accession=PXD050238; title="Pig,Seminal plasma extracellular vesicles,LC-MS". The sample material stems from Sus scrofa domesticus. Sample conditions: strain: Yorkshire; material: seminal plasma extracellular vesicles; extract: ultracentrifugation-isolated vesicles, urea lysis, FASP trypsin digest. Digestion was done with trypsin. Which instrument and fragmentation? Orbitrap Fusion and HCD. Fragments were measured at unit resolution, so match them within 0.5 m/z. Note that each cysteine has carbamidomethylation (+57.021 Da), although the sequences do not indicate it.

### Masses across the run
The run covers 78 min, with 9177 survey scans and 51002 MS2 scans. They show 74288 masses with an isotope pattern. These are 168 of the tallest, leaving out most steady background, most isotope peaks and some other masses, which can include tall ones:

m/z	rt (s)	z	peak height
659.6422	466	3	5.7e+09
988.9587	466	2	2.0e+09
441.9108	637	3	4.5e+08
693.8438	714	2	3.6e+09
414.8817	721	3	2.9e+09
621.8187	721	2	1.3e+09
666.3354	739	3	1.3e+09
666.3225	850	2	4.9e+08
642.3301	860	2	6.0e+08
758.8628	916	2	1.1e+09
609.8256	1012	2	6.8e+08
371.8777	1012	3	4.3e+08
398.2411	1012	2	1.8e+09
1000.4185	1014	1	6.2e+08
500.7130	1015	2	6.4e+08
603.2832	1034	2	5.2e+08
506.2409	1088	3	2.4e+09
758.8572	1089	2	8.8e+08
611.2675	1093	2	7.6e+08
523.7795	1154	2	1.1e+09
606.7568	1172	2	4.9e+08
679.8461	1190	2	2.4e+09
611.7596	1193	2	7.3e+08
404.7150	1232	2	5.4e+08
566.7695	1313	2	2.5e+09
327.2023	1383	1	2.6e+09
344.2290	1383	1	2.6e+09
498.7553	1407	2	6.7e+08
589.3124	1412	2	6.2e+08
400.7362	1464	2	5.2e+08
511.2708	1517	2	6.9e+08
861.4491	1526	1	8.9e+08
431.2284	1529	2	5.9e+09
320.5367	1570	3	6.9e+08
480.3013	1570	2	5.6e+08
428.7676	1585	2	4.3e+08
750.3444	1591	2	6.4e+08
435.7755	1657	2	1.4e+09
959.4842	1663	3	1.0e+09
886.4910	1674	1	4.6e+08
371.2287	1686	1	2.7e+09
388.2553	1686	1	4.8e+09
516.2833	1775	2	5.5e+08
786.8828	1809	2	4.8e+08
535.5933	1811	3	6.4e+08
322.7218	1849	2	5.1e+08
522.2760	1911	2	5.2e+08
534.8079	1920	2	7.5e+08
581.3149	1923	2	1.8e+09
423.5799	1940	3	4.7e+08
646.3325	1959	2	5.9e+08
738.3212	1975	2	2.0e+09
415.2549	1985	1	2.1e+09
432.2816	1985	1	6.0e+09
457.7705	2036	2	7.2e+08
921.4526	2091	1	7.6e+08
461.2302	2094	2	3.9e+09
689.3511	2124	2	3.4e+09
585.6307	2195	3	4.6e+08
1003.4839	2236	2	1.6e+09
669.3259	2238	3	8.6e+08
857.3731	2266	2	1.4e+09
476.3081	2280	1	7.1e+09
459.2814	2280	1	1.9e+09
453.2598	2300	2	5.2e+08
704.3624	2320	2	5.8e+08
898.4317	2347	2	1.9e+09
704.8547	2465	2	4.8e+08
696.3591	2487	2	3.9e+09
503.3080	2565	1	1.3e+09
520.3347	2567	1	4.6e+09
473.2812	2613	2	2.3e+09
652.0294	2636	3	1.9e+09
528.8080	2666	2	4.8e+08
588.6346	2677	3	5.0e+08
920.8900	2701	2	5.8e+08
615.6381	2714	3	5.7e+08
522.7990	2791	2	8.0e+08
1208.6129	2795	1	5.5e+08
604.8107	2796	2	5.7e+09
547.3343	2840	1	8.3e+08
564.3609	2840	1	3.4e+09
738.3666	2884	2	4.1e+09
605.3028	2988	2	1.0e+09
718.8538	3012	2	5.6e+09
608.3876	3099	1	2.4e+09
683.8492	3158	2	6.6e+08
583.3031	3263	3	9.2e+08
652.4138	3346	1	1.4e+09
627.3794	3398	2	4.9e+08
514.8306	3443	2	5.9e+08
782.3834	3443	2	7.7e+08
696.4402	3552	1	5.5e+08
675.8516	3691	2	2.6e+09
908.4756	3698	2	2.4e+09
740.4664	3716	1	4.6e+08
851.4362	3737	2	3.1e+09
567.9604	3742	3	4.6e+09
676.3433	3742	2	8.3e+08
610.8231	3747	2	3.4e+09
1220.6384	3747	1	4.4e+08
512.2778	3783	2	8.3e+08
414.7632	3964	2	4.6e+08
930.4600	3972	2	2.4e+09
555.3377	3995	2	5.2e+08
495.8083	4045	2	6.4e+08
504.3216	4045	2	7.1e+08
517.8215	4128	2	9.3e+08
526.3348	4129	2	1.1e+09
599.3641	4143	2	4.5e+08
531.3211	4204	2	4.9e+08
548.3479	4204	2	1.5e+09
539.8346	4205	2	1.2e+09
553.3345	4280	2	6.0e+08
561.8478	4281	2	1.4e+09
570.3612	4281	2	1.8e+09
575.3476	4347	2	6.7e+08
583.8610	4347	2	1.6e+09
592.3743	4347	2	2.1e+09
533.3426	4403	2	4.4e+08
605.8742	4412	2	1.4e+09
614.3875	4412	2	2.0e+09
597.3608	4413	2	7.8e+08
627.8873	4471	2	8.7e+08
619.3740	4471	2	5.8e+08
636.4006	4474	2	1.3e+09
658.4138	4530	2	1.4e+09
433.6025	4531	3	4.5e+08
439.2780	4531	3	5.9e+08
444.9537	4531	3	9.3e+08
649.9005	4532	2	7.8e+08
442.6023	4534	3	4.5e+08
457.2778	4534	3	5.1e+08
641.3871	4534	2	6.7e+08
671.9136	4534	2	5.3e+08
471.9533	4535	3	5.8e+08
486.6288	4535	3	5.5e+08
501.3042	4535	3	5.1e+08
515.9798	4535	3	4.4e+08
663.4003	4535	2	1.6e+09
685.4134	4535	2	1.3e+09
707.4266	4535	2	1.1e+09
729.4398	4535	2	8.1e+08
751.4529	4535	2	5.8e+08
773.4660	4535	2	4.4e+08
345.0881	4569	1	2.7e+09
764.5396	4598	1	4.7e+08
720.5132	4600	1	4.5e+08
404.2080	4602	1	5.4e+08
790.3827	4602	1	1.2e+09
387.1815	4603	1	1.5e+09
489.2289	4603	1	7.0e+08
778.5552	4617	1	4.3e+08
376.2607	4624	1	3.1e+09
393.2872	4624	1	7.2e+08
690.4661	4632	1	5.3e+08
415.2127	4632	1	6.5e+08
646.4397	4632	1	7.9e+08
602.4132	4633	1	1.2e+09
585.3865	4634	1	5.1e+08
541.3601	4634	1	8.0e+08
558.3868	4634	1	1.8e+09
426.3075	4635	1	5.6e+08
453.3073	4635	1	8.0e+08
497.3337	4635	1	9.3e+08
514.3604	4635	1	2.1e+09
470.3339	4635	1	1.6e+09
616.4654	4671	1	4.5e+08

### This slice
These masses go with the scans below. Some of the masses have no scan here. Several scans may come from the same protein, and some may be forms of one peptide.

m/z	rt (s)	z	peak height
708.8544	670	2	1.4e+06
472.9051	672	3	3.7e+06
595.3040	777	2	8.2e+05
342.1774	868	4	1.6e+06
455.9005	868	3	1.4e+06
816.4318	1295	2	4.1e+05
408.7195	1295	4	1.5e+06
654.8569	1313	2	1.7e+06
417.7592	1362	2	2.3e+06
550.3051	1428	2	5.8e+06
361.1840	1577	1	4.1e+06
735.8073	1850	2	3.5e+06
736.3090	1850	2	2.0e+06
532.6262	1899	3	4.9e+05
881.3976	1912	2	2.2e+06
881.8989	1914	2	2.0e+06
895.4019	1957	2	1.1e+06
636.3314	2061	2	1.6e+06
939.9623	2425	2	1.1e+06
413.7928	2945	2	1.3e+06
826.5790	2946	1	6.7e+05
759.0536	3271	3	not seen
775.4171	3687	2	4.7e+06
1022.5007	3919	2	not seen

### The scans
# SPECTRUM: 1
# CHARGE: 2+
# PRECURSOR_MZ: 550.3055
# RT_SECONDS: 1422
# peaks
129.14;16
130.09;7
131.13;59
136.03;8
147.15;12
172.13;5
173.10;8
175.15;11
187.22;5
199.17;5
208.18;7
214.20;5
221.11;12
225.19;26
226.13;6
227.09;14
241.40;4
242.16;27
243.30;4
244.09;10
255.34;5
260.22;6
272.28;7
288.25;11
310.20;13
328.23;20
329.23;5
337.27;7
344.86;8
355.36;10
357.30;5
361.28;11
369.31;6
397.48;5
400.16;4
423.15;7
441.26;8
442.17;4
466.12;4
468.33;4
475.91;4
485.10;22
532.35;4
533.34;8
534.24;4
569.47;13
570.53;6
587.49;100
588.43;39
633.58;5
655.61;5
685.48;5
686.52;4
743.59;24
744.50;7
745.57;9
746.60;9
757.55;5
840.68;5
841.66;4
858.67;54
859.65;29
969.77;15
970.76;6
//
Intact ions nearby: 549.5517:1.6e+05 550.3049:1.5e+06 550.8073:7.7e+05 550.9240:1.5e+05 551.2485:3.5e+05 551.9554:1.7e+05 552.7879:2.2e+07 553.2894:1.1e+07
Annotated peaks: 147.15 [y1], 260.22 [y2], 361.28 [y3], 587.49 [y5], 743.59 [y7], 858.67 [y8], 242.16 [b2], 357.30 [b3], 129.14 [y1-18], 569.47 [y5-18], 225.19 [b2-17], 214.20 [a2], 588.43 [y5 iso1], 744.50 [y7 iso1], 859.65 [y8 iso1]
Leading candidate: LQDGVPETIK
Confidence: 0.99
Source protein: Phospholipid-transporting ATPase (ATP8B3, A0A8D1JCE4)

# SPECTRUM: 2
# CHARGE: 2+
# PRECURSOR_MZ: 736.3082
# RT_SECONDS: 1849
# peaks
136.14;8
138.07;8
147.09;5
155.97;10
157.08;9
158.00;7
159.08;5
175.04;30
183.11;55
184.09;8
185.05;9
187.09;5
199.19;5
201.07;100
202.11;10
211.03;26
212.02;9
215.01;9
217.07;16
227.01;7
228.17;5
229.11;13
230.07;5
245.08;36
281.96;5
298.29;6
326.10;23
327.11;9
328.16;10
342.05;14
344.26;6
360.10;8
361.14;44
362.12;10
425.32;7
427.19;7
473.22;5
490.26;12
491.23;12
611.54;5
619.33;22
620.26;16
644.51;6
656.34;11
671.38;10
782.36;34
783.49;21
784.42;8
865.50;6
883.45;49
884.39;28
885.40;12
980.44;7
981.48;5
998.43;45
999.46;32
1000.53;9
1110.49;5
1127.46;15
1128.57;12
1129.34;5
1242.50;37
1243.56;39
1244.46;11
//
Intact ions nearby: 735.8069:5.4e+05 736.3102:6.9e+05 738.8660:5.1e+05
Annotated peaks: 175.04 [y1], 361.14 [y2], 490.26 [y3], 619.33 [y4], 782.36 [y5], 883.45 [y6], 998.43 [y7], 1127.46 [y8], 1242.50 [y9], 229.11 [b2], 865.50 [y6-18], 980.44 [y7-18], 211.03 [b2-18], 326.10 [b3-18], 201.07 [a2], 671.38 [y10^2+ or b6-18], 136.14 [immonium Y], 362.12 [y2 iso1], 783.49 [y5 iso1], 884.39 [y6 iso1], 999.46 [y7 iso1], 1128.57 [y8 iso1]
Leading candidate: EVDEDTYEEWR at M+1
Confidence: 0.99
Source protein: Phospholipid-transporting ATPase (ATP8B3, A0A8D1JCE4)

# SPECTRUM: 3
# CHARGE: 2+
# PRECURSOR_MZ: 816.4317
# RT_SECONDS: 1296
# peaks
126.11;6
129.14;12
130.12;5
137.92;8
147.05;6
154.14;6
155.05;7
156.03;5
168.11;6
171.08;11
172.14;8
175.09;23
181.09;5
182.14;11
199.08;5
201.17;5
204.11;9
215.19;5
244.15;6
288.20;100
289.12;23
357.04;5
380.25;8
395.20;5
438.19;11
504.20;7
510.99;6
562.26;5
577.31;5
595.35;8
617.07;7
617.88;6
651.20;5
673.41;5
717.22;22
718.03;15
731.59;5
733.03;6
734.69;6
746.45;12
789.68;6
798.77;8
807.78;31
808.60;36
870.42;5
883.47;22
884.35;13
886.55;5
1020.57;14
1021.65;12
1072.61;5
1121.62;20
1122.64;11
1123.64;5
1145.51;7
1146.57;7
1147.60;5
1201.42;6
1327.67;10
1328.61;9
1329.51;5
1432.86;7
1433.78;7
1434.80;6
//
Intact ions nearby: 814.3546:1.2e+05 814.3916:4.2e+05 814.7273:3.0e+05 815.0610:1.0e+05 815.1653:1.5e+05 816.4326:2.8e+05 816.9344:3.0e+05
Annotated peaks: 175.09 [y1], 288.20 [y2], 504.20 [y4], 746.45 [y6], 883.47 [y7], 1020.57 [y8], 510.99 [y8^2+], 1121.62 [y9], 1432.86 [y12], 717.22 [y12^2+], 886.55 [b8], 182.14 [b2-18], 380.25 [b4-18], 595.35 [b6-17], 1327.67 [b12-17], 807.78 [precursor-18^2+], 884.35 [y7 iso1], 1122.64 [y9 iso1], 1328.61 [b12-17 iso1], 1433.78 [y12 iso1]
Leading candidate: QAPTITHHELTN(deam)IR
Confidence: 0.99
Source protein: Phospholipid-transporting ATPase (ATP8B3, A0A8D1JCE4)

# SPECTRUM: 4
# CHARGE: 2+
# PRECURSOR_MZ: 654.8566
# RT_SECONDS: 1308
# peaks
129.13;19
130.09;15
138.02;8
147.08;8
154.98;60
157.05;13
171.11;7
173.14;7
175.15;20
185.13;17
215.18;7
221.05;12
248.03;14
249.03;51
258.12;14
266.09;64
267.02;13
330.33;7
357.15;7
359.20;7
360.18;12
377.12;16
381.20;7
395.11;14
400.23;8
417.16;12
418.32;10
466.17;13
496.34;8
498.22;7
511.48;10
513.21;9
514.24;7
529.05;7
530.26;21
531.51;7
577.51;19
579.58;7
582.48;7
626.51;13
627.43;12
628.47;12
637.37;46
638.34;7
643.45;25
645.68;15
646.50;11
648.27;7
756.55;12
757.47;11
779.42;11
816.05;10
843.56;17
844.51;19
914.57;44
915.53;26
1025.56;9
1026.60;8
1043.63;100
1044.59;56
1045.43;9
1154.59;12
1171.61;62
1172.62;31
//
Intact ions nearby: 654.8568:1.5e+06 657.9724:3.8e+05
Annotated peaks: 175.15 [y1], 417.16 [y3], 530.26 [y4], 643.45 [y5], 756.55 [y6], 843.56 [y7], 914.57 [y8], 1043.63 [y9], 1171.61 [y10], 266.09 [b2], 395.11 [b3], 466.17 [b4], 779.42 [b7], 157.05 [y1-18], 400.23 [y3-17], 1025.56 [y9-18], 1154.59 [y10-17], 577.51 [y10-18^2+], 249.03 [b2-17], 377.12 [b3-18], 648.27 [b6-18], 645.68 [precursor-18^2+], 915.53 [y8 iso1], 1044.59 [y9 iso1], 1172.62 [y10 iso1]
Leading candidate: HQEASILLQNR
Confidence: 0.99
Source protein: Phospholipid-transporting ATPase (ATP8B3, A0A8D1JCE4)

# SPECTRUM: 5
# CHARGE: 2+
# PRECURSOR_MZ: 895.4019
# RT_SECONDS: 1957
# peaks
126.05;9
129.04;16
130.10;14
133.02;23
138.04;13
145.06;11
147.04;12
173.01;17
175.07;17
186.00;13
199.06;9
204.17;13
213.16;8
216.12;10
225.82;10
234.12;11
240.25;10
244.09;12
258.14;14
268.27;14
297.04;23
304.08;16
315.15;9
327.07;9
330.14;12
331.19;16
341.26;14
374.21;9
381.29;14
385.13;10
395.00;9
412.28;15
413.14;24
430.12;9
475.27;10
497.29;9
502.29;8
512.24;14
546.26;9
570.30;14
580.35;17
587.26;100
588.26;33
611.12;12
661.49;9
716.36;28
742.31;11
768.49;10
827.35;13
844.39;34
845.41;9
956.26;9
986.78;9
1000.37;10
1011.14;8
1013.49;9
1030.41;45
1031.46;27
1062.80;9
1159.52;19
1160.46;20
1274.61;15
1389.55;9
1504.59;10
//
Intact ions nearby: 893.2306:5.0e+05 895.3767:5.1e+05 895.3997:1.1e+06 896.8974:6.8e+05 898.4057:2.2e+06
Annotated peaks: 175.07 [y1], 304.08 [y2], 587.26 [y5], 716.36 [y6], 844.39 [y7], 1030.41 [y8], 1159.52 [y9], 580.35 [y9^2+], 1389.55 [y11], 1504.59 [y12], 173.01 [b2], 502.29 [b5], 570.30 [y5-17], 827.35 [y7-17], 742.31 [b7-18], 145.06 [a2], 258.14 [a3], 588.26 [y5 iso1], 845.41 [y7 iso1], 1031.46 [y8 iso1]
Leading candidate: ATLDTEEWQEPGEER
Confidence: 0.99
Source protein: a variant or close relative of Phospholipid-transporting ATPase (ATP8B3, A0A8D1JCE4)

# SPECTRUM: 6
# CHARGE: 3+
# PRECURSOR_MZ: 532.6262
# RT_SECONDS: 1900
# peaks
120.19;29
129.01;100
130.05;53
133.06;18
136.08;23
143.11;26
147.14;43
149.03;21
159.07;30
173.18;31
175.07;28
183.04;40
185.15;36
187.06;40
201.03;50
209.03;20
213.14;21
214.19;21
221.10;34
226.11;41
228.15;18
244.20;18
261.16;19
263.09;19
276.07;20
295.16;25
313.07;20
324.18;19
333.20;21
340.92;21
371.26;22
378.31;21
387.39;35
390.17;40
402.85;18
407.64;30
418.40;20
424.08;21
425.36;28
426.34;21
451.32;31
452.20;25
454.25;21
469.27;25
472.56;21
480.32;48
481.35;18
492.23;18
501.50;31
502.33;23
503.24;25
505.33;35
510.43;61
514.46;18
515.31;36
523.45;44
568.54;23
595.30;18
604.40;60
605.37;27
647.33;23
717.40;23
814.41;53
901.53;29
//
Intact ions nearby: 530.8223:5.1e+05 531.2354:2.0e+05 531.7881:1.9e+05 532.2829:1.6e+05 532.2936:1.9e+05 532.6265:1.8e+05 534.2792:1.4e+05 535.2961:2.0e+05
Annotated peaks: no ion series assigned
Leading candidate: no reliable match

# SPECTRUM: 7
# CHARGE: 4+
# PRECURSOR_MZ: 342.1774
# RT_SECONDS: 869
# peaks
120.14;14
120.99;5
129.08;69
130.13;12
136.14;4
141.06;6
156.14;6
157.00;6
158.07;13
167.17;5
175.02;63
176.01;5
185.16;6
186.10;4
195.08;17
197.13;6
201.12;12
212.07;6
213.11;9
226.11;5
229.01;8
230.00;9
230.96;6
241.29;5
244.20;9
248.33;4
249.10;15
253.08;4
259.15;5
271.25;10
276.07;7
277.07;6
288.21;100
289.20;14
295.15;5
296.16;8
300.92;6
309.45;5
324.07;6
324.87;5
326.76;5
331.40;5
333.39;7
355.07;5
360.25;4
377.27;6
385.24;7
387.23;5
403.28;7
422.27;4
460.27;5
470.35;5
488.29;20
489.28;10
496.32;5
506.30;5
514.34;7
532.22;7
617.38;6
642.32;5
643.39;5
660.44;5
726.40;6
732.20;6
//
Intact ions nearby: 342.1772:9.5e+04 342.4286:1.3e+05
Annotated peaks: 175.02 [y1], 288.21 [y2], 230.00 [y4^2+], 244.20 [b2], 158.07 [y1-17], 271.25 [y2-17], 488.29 [b4 or y9^2+]
Leading candidate: DQM(ox)PEPPPVALR
Confidence: 0.85
Source protein: Acetylcholine receptor subunit beta (A0A4X1UZY7)

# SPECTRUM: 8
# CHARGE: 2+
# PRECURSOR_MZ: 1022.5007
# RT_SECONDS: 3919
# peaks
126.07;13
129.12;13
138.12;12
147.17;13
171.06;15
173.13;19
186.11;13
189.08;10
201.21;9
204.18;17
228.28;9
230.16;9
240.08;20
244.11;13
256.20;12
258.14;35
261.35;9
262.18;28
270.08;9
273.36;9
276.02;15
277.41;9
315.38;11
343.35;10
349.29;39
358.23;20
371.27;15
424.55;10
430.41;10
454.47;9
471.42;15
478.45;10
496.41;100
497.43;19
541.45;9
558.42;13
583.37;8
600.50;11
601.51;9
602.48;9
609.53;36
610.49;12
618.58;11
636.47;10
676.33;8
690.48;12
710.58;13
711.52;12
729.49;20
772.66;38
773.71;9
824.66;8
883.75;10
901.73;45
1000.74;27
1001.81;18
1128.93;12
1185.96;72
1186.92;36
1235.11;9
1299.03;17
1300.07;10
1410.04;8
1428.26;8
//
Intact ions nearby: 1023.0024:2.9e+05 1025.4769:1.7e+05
Annotated peaks: 147.17 [y1], 262.18 [y2], 349.29 [y3], 496.41 [y4], 609.53 [y5], 772.66 [y6], 901.73 [y7], 1000.74 [y8], 1128.93 [y9], 1185.96 [y10], 1299.03 [y11], 189.08 [b2], 618.58 [b6], 478.45 [y4-18], 258.14 [b3-18], 371.27 [b4-18], 600.50 [b6-18], 729.49 [b7-17], 497.43 [y4 iso1], 610.49 [y5 iso1], 773.71 [y6 iso1], 1001.81 [y8 iso1], 1186.92 [y10 iso1], 1300.07 [y11 iso1]
Leading candidate: STSLNDQLGQVEYIFSDK
Confidence: 0.99
Source protein: Phospholipid-transporting ATPase (ATP8B3, A0A8D1JCE4)

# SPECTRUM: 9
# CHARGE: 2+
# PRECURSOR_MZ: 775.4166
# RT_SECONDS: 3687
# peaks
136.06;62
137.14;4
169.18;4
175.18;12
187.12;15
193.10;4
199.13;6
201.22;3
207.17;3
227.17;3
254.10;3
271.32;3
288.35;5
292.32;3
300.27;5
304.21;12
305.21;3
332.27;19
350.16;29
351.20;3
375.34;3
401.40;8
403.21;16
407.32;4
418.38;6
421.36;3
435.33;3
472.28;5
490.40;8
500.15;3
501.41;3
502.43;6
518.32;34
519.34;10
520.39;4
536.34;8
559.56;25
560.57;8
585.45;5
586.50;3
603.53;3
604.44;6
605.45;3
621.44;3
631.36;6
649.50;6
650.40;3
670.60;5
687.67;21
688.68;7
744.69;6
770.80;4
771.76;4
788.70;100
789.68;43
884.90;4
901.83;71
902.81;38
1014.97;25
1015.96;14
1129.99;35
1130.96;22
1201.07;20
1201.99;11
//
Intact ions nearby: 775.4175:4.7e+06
Annotated peaks: 175.18 [y1], 288.35 [y2], 401.40 [y3], 502.43 [y4], 559.56 [y5], 687.67 [y6], 788.70 [y7], 901.83 [y8], 1014.97 [y9], 1129.99 [y10], 1201.07 [y11], 187.12 [b2], 350.16 [b3], 421.36 [b4], 536.34 [b5], 649.50 [b6], 271.32 [y2-17], 670.60 [y6-17], 770.80 [y7-18], 169.18 [b2-18], 332.27 [b3-18], 403.21 [b4-18], 518.32 [b5-18], 631.36 [b6-18], 744.69 [b7-18], 621.44 [a6], 136.06 [immonium Y], 351.20 [b3 iso1], 519.34 [b5-18 iso1], 560.57 [y5 iso1], 650.40 [b6 iso1], 688.68 [y6 iso1], 789.68 [y7 iso1], 902.81 [y8 iso1], 1015.96 [y9 iso1], 1130.96 [y10 iso1], 1201.99 [y11 iso1]
Leading candidate: EGYADLITQGTILR
Confidence: 0.99
Source protein: Phospholipid-transporting ATPase (ATP8B3, A0A8D1JCE4)

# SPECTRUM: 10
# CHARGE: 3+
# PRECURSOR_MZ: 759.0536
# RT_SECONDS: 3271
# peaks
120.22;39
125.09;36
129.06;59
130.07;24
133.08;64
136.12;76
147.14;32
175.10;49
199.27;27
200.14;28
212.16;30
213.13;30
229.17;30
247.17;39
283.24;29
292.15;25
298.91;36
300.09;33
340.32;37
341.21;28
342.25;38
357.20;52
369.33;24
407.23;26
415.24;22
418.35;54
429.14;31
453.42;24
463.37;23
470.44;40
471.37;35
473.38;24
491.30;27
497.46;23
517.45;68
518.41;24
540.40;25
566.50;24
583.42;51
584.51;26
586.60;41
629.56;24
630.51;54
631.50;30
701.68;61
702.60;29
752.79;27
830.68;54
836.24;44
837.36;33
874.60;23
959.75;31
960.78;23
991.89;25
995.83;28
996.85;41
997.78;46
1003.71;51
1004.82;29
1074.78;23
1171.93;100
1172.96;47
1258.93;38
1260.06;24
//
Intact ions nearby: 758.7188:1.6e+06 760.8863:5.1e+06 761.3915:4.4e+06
Annotated peaks: 175.10 [y1], 418.35 [y4], 517.45 [y5], 630.51 [y6], 701.68 [y7], 830.68 [y8], 1074.78 [y10], 1171.93 [y11], 586.60 [y11^2+], 1258.93 [y12], 229.17 [b2], 357.20 [b3], 470.44 [b4], 583.42 [b5], 874.60 [b7], 473.38 [b8^2+], 212.16 [b2-17], 453.42 [b4-17], 566.50 [b5-17], 959.75 [y9 or y18^2+], 752.79 [precursor-18^3+], 136.12 [immonium Y], 518.41 [y5 iso1], 584.51 [b5 iso1], 631.50 [y6 iso1], 702.60 [y7 iso1], 1172.96 [y11 iso1], 1260.06 [y12 iso1]
Leading candidate: NNQLLYQAASPDEEALVTAAR at M+1
Confidence: 0.99
Source protein: Phospholipid-transporting ATPase (ATP8B3, A0A8D1JCE4)

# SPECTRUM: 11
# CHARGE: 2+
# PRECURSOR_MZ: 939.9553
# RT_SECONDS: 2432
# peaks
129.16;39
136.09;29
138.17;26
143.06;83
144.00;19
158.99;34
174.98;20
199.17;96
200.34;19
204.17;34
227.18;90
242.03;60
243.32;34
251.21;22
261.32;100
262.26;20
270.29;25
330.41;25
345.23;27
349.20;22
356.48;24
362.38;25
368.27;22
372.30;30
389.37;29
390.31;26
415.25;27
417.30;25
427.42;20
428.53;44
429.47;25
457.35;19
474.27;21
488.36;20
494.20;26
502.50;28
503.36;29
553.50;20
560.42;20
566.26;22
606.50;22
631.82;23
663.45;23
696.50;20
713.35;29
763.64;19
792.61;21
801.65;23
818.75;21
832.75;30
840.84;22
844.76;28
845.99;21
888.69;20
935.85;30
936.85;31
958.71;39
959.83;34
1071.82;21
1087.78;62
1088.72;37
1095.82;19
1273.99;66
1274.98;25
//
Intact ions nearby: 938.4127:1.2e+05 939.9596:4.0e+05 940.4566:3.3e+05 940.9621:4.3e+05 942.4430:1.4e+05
Annotated peaks: 204.17 [y2], 261.32 [y3], 389.37 [y4], 502.50 [y5], 844.76 [y8], 958.71 [y9], 1087.78 [y10], 1273.99 [y11], 227.18 [b2], 356.48 [b3], 606.50 [b5], 792.61 [b6], 129.16 [y1-18], 243.32 [y3-18], 199.17 [a2], 136.09 [immonium Y], 158.99 [immonium W], 1088.72 [y10 iso1], 1274.98 [y11 iso1]
Leading candidate: ILESYWENNNNLQGGK
Confidence: 0.99
Source protein: Phospholipid-transporting ATPase (ATP8B3, A0A8D1JCE4)

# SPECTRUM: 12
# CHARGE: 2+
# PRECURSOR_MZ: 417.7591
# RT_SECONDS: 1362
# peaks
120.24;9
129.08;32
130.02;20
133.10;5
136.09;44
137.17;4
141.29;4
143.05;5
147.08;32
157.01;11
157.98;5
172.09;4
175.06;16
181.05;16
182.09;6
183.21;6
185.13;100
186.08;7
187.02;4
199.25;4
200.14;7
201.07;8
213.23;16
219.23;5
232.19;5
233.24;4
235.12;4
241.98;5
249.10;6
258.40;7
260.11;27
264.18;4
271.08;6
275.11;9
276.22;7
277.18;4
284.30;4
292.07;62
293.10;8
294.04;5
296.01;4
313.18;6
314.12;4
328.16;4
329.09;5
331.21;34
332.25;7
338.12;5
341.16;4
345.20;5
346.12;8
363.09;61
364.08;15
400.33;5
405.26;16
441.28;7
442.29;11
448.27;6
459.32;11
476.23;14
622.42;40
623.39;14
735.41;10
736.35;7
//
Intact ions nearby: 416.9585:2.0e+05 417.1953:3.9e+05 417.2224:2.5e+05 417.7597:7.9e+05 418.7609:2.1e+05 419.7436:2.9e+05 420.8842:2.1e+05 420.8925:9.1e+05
Annotated peaks: 147.08 [y1], 260.11 [y2], 331.21 [y3], 459.32 [y4], 622.42 [y5], 735.41 [y6], 213.23 [b2], 129.08 [y1-18], 313.18 [y3-18], 441.28 [y4-18], 442.29 [y4-17], 185.13 [a2], 476.23 [a4], 136.09 [immonium Y], 623.39 [y5 iso1]
Leading candidate: VIYQALK
Confidence: 0.99
Source protein: Phospholipid-transporting ATPase (ATP8B3, A0A8D1JCE4)

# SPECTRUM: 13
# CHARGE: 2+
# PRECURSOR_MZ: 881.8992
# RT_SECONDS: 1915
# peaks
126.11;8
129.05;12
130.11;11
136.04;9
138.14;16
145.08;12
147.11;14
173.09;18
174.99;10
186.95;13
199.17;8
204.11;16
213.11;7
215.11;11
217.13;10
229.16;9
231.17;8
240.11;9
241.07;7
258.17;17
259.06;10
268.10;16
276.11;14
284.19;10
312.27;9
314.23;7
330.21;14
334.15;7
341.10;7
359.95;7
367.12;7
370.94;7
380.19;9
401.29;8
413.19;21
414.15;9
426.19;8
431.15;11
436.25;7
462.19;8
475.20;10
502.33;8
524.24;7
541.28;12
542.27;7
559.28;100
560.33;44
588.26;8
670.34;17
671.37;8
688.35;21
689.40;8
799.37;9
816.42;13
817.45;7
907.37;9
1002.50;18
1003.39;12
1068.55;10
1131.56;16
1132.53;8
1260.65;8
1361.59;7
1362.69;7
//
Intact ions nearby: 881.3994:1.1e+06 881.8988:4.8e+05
Annotated peaks: 147.11 [y1], 276.11 [y2], 462.19 [y4], 559.28 [y5], 688.35 [y6], 816.42 [y7], 1002.50 [y8], 1131.56 [y9], 1260.65 [y10], 1361.59 [y11], 173.09 [b2], 401.29 [b4], 502.33 [b5], 129.05 [y1-18], 541.28 [y5-18], 670.34 [y6-18], 799.37 [y7-17], 268.10 [b3-18], 145.08 [a2], 258.17 [a3 or y2-18], 560.33 [y5 iso1], 671.37 [y6-18 iso1], 689.40 [y6 iso1], 817.45 [y7 iso1], 1003.39 [y8 iso1], 1132.53 [y9 iso1], 1362.69 [y11 iso1]
Leading candidate: ATLDTEEWQEPGEEK at M+1
Confidence: 0.99
Source protein: Phospholipid-transporting ATPase (ATP8B3, A0A8D1JCE4)

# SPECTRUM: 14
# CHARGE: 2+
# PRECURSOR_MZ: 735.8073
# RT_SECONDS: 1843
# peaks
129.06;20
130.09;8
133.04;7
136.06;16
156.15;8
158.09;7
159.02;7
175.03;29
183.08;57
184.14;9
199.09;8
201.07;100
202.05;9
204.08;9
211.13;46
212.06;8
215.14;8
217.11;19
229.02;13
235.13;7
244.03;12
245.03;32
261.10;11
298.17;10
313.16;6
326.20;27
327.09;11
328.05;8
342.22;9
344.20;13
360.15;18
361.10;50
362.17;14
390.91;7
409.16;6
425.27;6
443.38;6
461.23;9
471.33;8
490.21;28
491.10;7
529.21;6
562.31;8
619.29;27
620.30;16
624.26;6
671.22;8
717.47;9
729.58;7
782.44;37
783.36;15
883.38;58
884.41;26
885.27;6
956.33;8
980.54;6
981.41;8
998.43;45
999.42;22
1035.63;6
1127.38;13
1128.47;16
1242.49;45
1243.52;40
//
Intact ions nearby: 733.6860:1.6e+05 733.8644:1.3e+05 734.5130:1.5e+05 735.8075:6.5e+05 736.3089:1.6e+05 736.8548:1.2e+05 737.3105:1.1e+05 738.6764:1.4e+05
Annotated peaks: 175.03 [y1], 361.10 [y2], 490.21 [y3], 619.29 [y4], 782.44 [y5], 883.38 [y6], 998.43 [y7], 1127.38 [y8], 1242.49 [y9], 229.02 [b2], 158.09 [y1-17], 980.54 [y7-18], 211.13 [b2-18], 326.20 [b3-18], 201.07 [a2], 344.20 [b3 or y2-17], 136.06 [immonium Y], 159.02 [immonium W], 362.17 [y2 iso1], 491.10 [y3 iso1], 783.36 [y5 iso1], 884.41 [y6 iso1], 999.42 [y7 iso1], 1243.52 [y9 iso1]
Leading candidate: EVDEDTYEEWR
Confidence: 0.99
Source protein: Phospholipid-transporting ATPase (ATP8B3, A0A8D1JCE4)

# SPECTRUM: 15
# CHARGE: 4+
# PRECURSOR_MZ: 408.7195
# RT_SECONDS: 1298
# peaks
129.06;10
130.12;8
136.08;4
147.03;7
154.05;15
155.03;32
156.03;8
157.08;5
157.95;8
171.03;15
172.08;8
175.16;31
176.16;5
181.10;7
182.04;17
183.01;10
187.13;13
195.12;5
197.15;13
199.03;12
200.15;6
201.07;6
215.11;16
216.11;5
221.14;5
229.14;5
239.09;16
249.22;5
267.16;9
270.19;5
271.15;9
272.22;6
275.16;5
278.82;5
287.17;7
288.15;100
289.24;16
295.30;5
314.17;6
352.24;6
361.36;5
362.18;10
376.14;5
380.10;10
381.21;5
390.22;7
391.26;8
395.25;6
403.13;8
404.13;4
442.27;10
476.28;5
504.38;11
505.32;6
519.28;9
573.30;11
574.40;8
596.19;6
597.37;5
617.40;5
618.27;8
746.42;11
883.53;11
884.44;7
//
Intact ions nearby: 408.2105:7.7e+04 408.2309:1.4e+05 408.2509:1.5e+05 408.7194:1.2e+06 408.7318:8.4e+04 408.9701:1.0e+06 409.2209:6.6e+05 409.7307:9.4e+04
The same neutral mass as scan 3, in a different charge state and at about the same time. Shared peaks include that scan's y1, y2, y4, y6 and y7.
Annotated peaks: 175.16 [y1], 288.15 [y2], 504.38 [y4], 617.40 [y5], 746.42 [y6], 883.53 [y7], 442.27 [y7^2+], 618.27 [y10^2+], 270.19 [y2-18], 271.15 [y2-17], 182.04 [b2-18], 884.44 [y7 iso1]
Leading candidate: QAPTITHHELTN(deam)IR
Confidence: 0.99
Source protein: Phospholipid-transporting ATPase (ATP8B3, A0A8D1JCE4)

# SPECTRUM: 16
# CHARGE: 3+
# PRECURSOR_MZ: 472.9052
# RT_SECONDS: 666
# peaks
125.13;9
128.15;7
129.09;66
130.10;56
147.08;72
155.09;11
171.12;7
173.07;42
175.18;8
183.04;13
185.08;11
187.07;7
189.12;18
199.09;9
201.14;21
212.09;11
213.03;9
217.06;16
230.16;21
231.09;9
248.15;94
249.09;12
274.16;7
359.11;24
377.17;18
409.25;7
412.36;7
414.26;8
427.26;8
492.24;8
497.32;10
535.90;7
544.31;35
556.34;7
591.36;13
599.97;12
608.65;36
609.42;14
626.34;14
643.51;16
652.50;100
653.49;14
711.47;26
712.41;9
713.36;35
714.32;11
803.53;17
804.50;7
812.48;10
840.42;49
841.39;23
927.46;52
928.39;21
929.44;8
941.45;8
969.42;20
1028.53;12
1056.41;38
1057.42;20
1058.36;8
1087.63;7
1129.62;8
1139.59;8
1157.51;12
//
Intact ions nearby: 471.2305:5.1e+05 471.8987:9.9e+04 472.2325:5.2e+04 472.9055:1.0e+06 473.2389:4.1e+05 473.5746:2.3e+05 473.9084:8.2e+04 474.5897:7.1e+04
Annotated peaks: 147.08 [y1], 248.15 [y2], 377.17 [y3], 189.12 [y3^2+], 492.24 [y4], 591.36 [y5], 803.53 [y7], 1087.63 [y10], 544.31 [y10^2+], 608.65 [y11^2+], 652.50 [y12^2+], 201.14 [b2], 711.47 [b7], 129.09 [y1-18], 230.16 [y2-18], 941.45 [y8-18], 599.97 [y11-18^2+], 643.51 [y12-18^2+], 183.04 [b2-18], 173.07 [a2], 359.11 [y3-18 or a4], 712.41 [b7 iso1], 804.50 [y7 iso1]
Leading candidate: LSEGARPDVDETK
Confidence: 0.99
Source protein: alkaline phosphatase (A0A8D1MIA2)

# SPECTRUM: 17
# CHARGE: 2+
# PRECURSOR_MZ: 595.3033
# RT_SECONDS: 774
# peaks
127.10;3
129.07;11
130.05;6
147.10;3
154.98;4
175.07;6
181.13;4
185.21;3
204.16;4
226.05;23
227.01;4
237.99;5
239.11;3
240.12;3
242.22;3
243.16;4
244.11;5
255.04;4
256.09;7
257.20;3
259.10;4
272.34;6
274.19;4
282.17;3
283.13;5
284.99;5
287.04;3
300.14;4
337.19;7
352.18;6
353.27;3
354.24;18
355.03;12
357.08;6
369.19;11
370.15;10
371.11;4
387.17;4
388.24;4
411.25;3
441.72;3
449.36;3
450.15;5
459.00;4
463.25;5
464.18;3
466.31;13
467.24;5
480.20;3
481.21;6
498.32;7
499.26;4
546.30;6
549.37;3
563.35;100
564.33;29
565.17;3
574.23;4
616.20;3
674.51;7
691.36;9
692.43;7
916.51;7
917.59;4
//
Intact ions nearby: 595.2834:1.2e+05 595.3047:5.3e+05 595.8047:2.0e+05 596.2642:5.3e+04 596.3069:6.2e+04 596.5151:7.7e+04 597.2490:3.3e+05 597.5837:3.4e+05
Annotated peaks: 175.07 [y1], 369.19 [y3], 466.31 [y4], 563.35 [y5], 691.36 [y6], 916.51 [y8], 274.19 [b3], 499.26 [b5], 352.18 [y3-17], 546.30 [y5-17], 256.09 [b3-18], 481.21 [b5-18], 467.24 [y4 iso1], 564.33 [y5 iso1], 917.59 [y8 iso1]
Leading candidate: (ac)-SSGPQQPPPPR
Confidence: 0.99
Source protein: Actin nucleation-promoting factor WASL (WASL, A0A287ATX4)

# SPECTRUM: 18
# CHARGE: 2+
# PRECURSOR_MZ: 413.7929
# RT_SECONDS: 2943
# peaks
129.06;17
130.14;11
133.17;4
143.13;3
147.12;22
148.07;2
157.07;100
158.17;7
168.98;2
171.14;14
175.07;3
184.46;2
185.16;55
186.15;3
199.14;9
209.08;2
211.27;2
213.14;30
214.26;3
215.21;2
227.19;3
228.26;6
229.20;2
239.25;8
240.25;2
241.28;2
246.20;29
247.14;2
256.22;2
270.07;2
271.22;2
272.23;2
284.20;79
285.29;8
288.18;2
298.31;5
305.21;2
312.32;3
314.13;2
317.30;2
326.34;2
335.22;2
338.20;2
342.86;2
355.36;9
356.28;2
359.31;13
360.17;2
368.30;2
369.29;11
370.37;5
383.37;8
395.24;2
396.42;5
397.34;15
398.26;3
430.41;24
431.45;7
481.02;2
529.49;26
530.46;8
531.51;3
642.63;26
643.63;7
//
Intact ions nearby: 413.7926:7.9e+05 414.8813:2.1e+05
Annotated peaks: 147.12 [y1], 246.20 [y2], 359.31 [y3], 430.41 [y4], 529.49 [y5], 642.63 [y6], 185.16 [b2], 298.31 [b3], 397.34 [b4], 129.06 [y1-18], 228.26 [y2-18], 157.07 [a2], 369.29 [a4], 360.17 [y3 iso1], 398.26 [b4 iso1], 431.45 [y4 iso1], 530.46 [y5 iso1], 643.63 [y6 iso1]
Leading candidate: ALIVALVK
Confidence: 0.99
Source protein: Phospholipid-transporting ATPase (ATP8B3, A0A8D1JCE4)

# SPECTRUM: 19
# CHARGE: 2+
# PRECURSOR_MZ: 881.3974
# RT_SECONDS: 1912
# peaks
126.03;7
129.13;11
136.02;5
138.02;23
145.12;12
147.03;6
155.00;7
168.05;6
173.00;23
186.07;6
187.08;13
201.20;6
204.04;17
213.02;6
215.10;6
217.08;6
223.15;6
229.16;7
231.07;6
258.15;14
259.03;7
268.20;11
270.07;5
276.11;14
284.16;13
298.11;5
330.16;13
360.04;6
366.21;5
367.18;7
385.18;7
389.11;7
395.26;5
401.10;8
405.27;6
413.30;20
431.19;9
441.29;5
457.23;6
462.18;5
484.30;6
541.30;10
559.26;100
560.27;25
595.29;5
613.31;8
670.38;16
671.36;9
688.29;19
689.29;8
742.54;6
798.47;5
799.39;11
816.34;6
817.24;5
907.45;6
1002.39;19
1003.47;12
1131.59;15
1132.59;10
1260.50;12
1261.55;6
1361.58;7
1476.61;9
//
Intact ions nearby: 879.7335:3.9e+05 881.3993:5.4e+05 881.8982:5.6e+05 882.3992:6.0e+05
Annotated peaks: 147.03 [y1], 276.11 [y2], 405.27 [y3], 462.18 [y4], 559.26 [y5], 688.29 [y6], 816.34 [y7], 1002.39 [y8], 1131.59 [y9], 1260.50 [y10], 1361.58 [y11], 1476.61 [y12], 173.00 [b2], 401.10 [b4], 129.13 [y1-18], 541.30 [y5-18], 798.47 [y7-18], 799.39 [y7-17], 155.00 [b2-18], 268.20 [b3-18], 484.30 [b5-18], 613.31 [b6-18], 145.12 [a2], 258.15 [a3 or y2-18], 560.27 [y5 iso1], 689.29 [y6 iso1], 1003.47 [y8 iso1], 1132.59 [y9 iso1], 1261.55 [y10 iso1]
Leading candidate: ATLDTEEWQEPGEEK
Confidence: 0.99
Source protein: Phospholipid-transporting ATPase (ATP8B3, A0A8D1JCE4)

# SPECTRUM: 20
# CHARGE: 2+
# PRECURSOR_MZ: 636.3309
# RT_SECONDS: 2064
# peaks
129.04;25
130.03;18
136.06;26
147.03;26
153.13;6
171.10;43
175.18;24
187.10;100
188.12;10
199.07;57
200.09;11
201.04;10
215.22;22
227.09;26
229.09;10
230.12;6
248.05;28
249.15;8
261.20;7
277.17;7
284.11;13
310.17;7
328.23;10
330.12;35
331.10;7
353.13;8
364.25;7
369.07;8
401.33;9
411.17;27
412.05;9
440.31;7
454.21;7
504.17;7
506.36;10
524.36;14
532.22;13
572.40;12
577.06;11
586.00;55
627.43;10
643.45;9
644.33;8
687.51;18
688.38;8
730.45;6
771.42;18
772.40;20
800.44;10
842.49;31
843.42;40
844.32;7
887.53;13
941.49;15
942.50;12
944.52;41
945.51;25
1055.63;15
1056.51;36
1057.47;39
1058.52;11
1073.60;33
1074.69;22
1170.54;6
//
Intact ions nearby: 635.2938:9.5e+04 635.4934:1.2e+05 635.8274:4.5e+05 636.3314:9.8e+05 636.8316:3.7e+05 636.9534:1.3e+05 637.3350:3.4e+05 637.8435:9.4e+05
Annotated peaks: 147.03 [y1], 248.05 [y2], 411.17 [y3], 524.36 [y4], 800.44 [y6], 887.53 [y7], 944.52 [y8], 1073.60 [y9], 1170.54 [y10], 586.00 [y10^2+], 199.07 [b2], 328.23 [b3], 129.04 [y1-18], 506.36 [y4-18], 1056.51 [y9-17], 310.17 [b3-18], 454.21 [b5-18], 730.45 [b7-18], 843.42 [b8-18], 171.10 [a2], 627.43 [precursor-18^2+], 136.06 [immonium Y], 412.05 [y3 iso1], 844.32 [b8-18 iso1], 945.51 [y8 iso1], 1074.69 [y9 iso1]
Leading candidate: TPEGSIYLYTK
Confidence: 0.99
Source protein: Phospholipid-transporting ATPase (ATP8B3, A0A8D1JCE4)

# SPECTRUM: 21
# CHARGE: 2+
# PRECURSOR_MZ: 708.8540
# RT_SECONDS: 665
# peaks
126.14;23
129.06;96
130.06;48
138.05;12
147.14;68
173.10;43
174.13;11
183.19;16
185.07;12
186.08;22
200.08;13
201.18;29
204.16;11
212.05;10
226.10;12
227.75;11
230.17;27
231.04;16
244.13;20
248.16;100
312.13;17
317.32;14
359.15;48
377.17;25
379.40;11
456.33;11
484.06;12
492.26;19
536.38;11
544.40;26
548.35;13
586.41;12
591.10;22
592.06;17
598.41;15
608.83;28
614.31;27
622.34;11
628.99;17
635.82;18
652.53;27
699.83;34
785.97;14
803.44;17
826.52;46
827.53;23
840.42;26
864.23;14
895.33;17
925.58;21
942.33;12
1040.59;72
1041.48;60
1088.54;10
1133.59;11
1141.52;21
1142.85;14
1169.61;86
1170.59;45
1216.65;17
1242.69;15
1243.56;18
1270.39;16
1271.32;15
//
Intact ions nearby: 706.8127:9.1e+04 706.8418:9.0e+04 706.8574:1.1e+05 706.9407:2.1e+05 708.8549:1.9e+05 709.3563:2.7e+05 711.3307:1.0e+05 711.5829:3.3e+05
The same neutral mass as scan 16, at another charge and at about the same time. Shared peaks include scan 16's y1, y2, y3, y4, y7, y10^2+, y11^2+ and y12^2+.
Annotated peaks: 147.14 [y1], 248.16 [y2], 377.17 [y3], 492.26 [y4], 803.44 [y7], 544.40 [y10^2+], 1216.65 [y11], 608.83 [y11^2+], 652.53 [y12^2+], 201.18 [b2], 614.31 [b6], 826.52 [b8], 925.58 [b9], 1040.59 [b10], 1169.61 [b11], 635.82 [b12^2+], 129.06 [y1-18], 230.17 [y2-18], 183.19 [b2-18], 312.13 [b3-18], 173.10 [a2], 359.15 [a4 or y3-18], 699.83 [precursor-18^2+], 827.53 [b8 iso1], 1041.48 [b10 iso1], 1170.59 [b11 iso1]
Leading candidate: LSEGARPDVDETK
Confidence: 0.99
Source protein: alkaline phosphatase (A0A8D1MIA2)

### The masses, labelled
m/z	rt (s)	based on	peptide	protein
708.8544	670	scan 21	LSEGARPDVDETK	alkaline phosphatase (A0A8D1MIA2)
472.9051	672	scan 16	LSEGARPDVDETK	alkaline phosphatase (A0A8D1MIA2)
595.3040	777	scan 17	(ac)-SSGPQQPPPPR	WASL
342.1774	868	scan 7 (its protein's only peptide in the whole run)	DQM(ox)PEPPPVALR	Acetylcholine receptor subunit beta (A0A4X1UZY7) (rests on one peptide)
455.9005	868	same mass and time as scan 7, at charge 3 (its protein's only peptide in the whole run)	DQM(ox)PEPPPVALR	Acetylcholine receptor subunit beta (A0A4X1UZY7) (rests on one peptide)
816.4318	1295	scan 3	QAPTITHHELTN(deam)IR	ATP8B3
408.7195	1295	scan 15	QAPTITHHELTN(deam)IR	ATP8B3
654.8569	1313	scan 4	HQEASILLQNR	ATP8B3
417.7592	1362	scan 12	VIYQALK	ATP8B3
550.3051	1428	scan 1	LQDGVPETIK	ATP8B3
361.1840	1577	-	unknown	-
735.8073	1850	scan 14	EVDEDTYEEWR	ATP8B3
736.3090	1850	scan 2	EVDEDTYEEWR at M+1	ATP8B3
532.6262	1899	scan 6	unknown	-
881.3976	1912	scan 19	ATLDTEEWQEPGEEK	ATP8B3
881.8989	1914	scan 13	ATLDTEEWQEPGEEK at M+1	ATP8B3
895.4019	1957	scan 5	ATLDTEEWQEPGEER	a variant or close relative of ATP8B3
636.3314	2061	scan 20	TPEGSIYLYTK	ATP8B3
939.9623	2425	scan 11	ILESYWENNNNLQGGK	ATP8B3
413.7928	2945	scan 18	ALIVALVK	ATP8B3
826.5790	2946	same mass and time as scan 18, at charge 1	ALIVALVK	ATP8B3
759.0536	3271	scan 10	NNQLLYQAASPDEEALVTAAR at M+1	ATP8B3
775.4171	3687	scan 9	EGYADLITQGTILR	ATP8B3
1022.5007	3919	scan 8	STSLNDQLGQVEYIFSDK	ATP8B3

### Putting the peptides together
- Scans 1, 2, 3, 4, 5, 8, 9, 10, 11, 12, 13, 14, 15, 18, 19 and 20: 13 peptides of Phospholipid-transporting ATPase (ATP8B3, A0A8D1JCE4) or of its close relatives.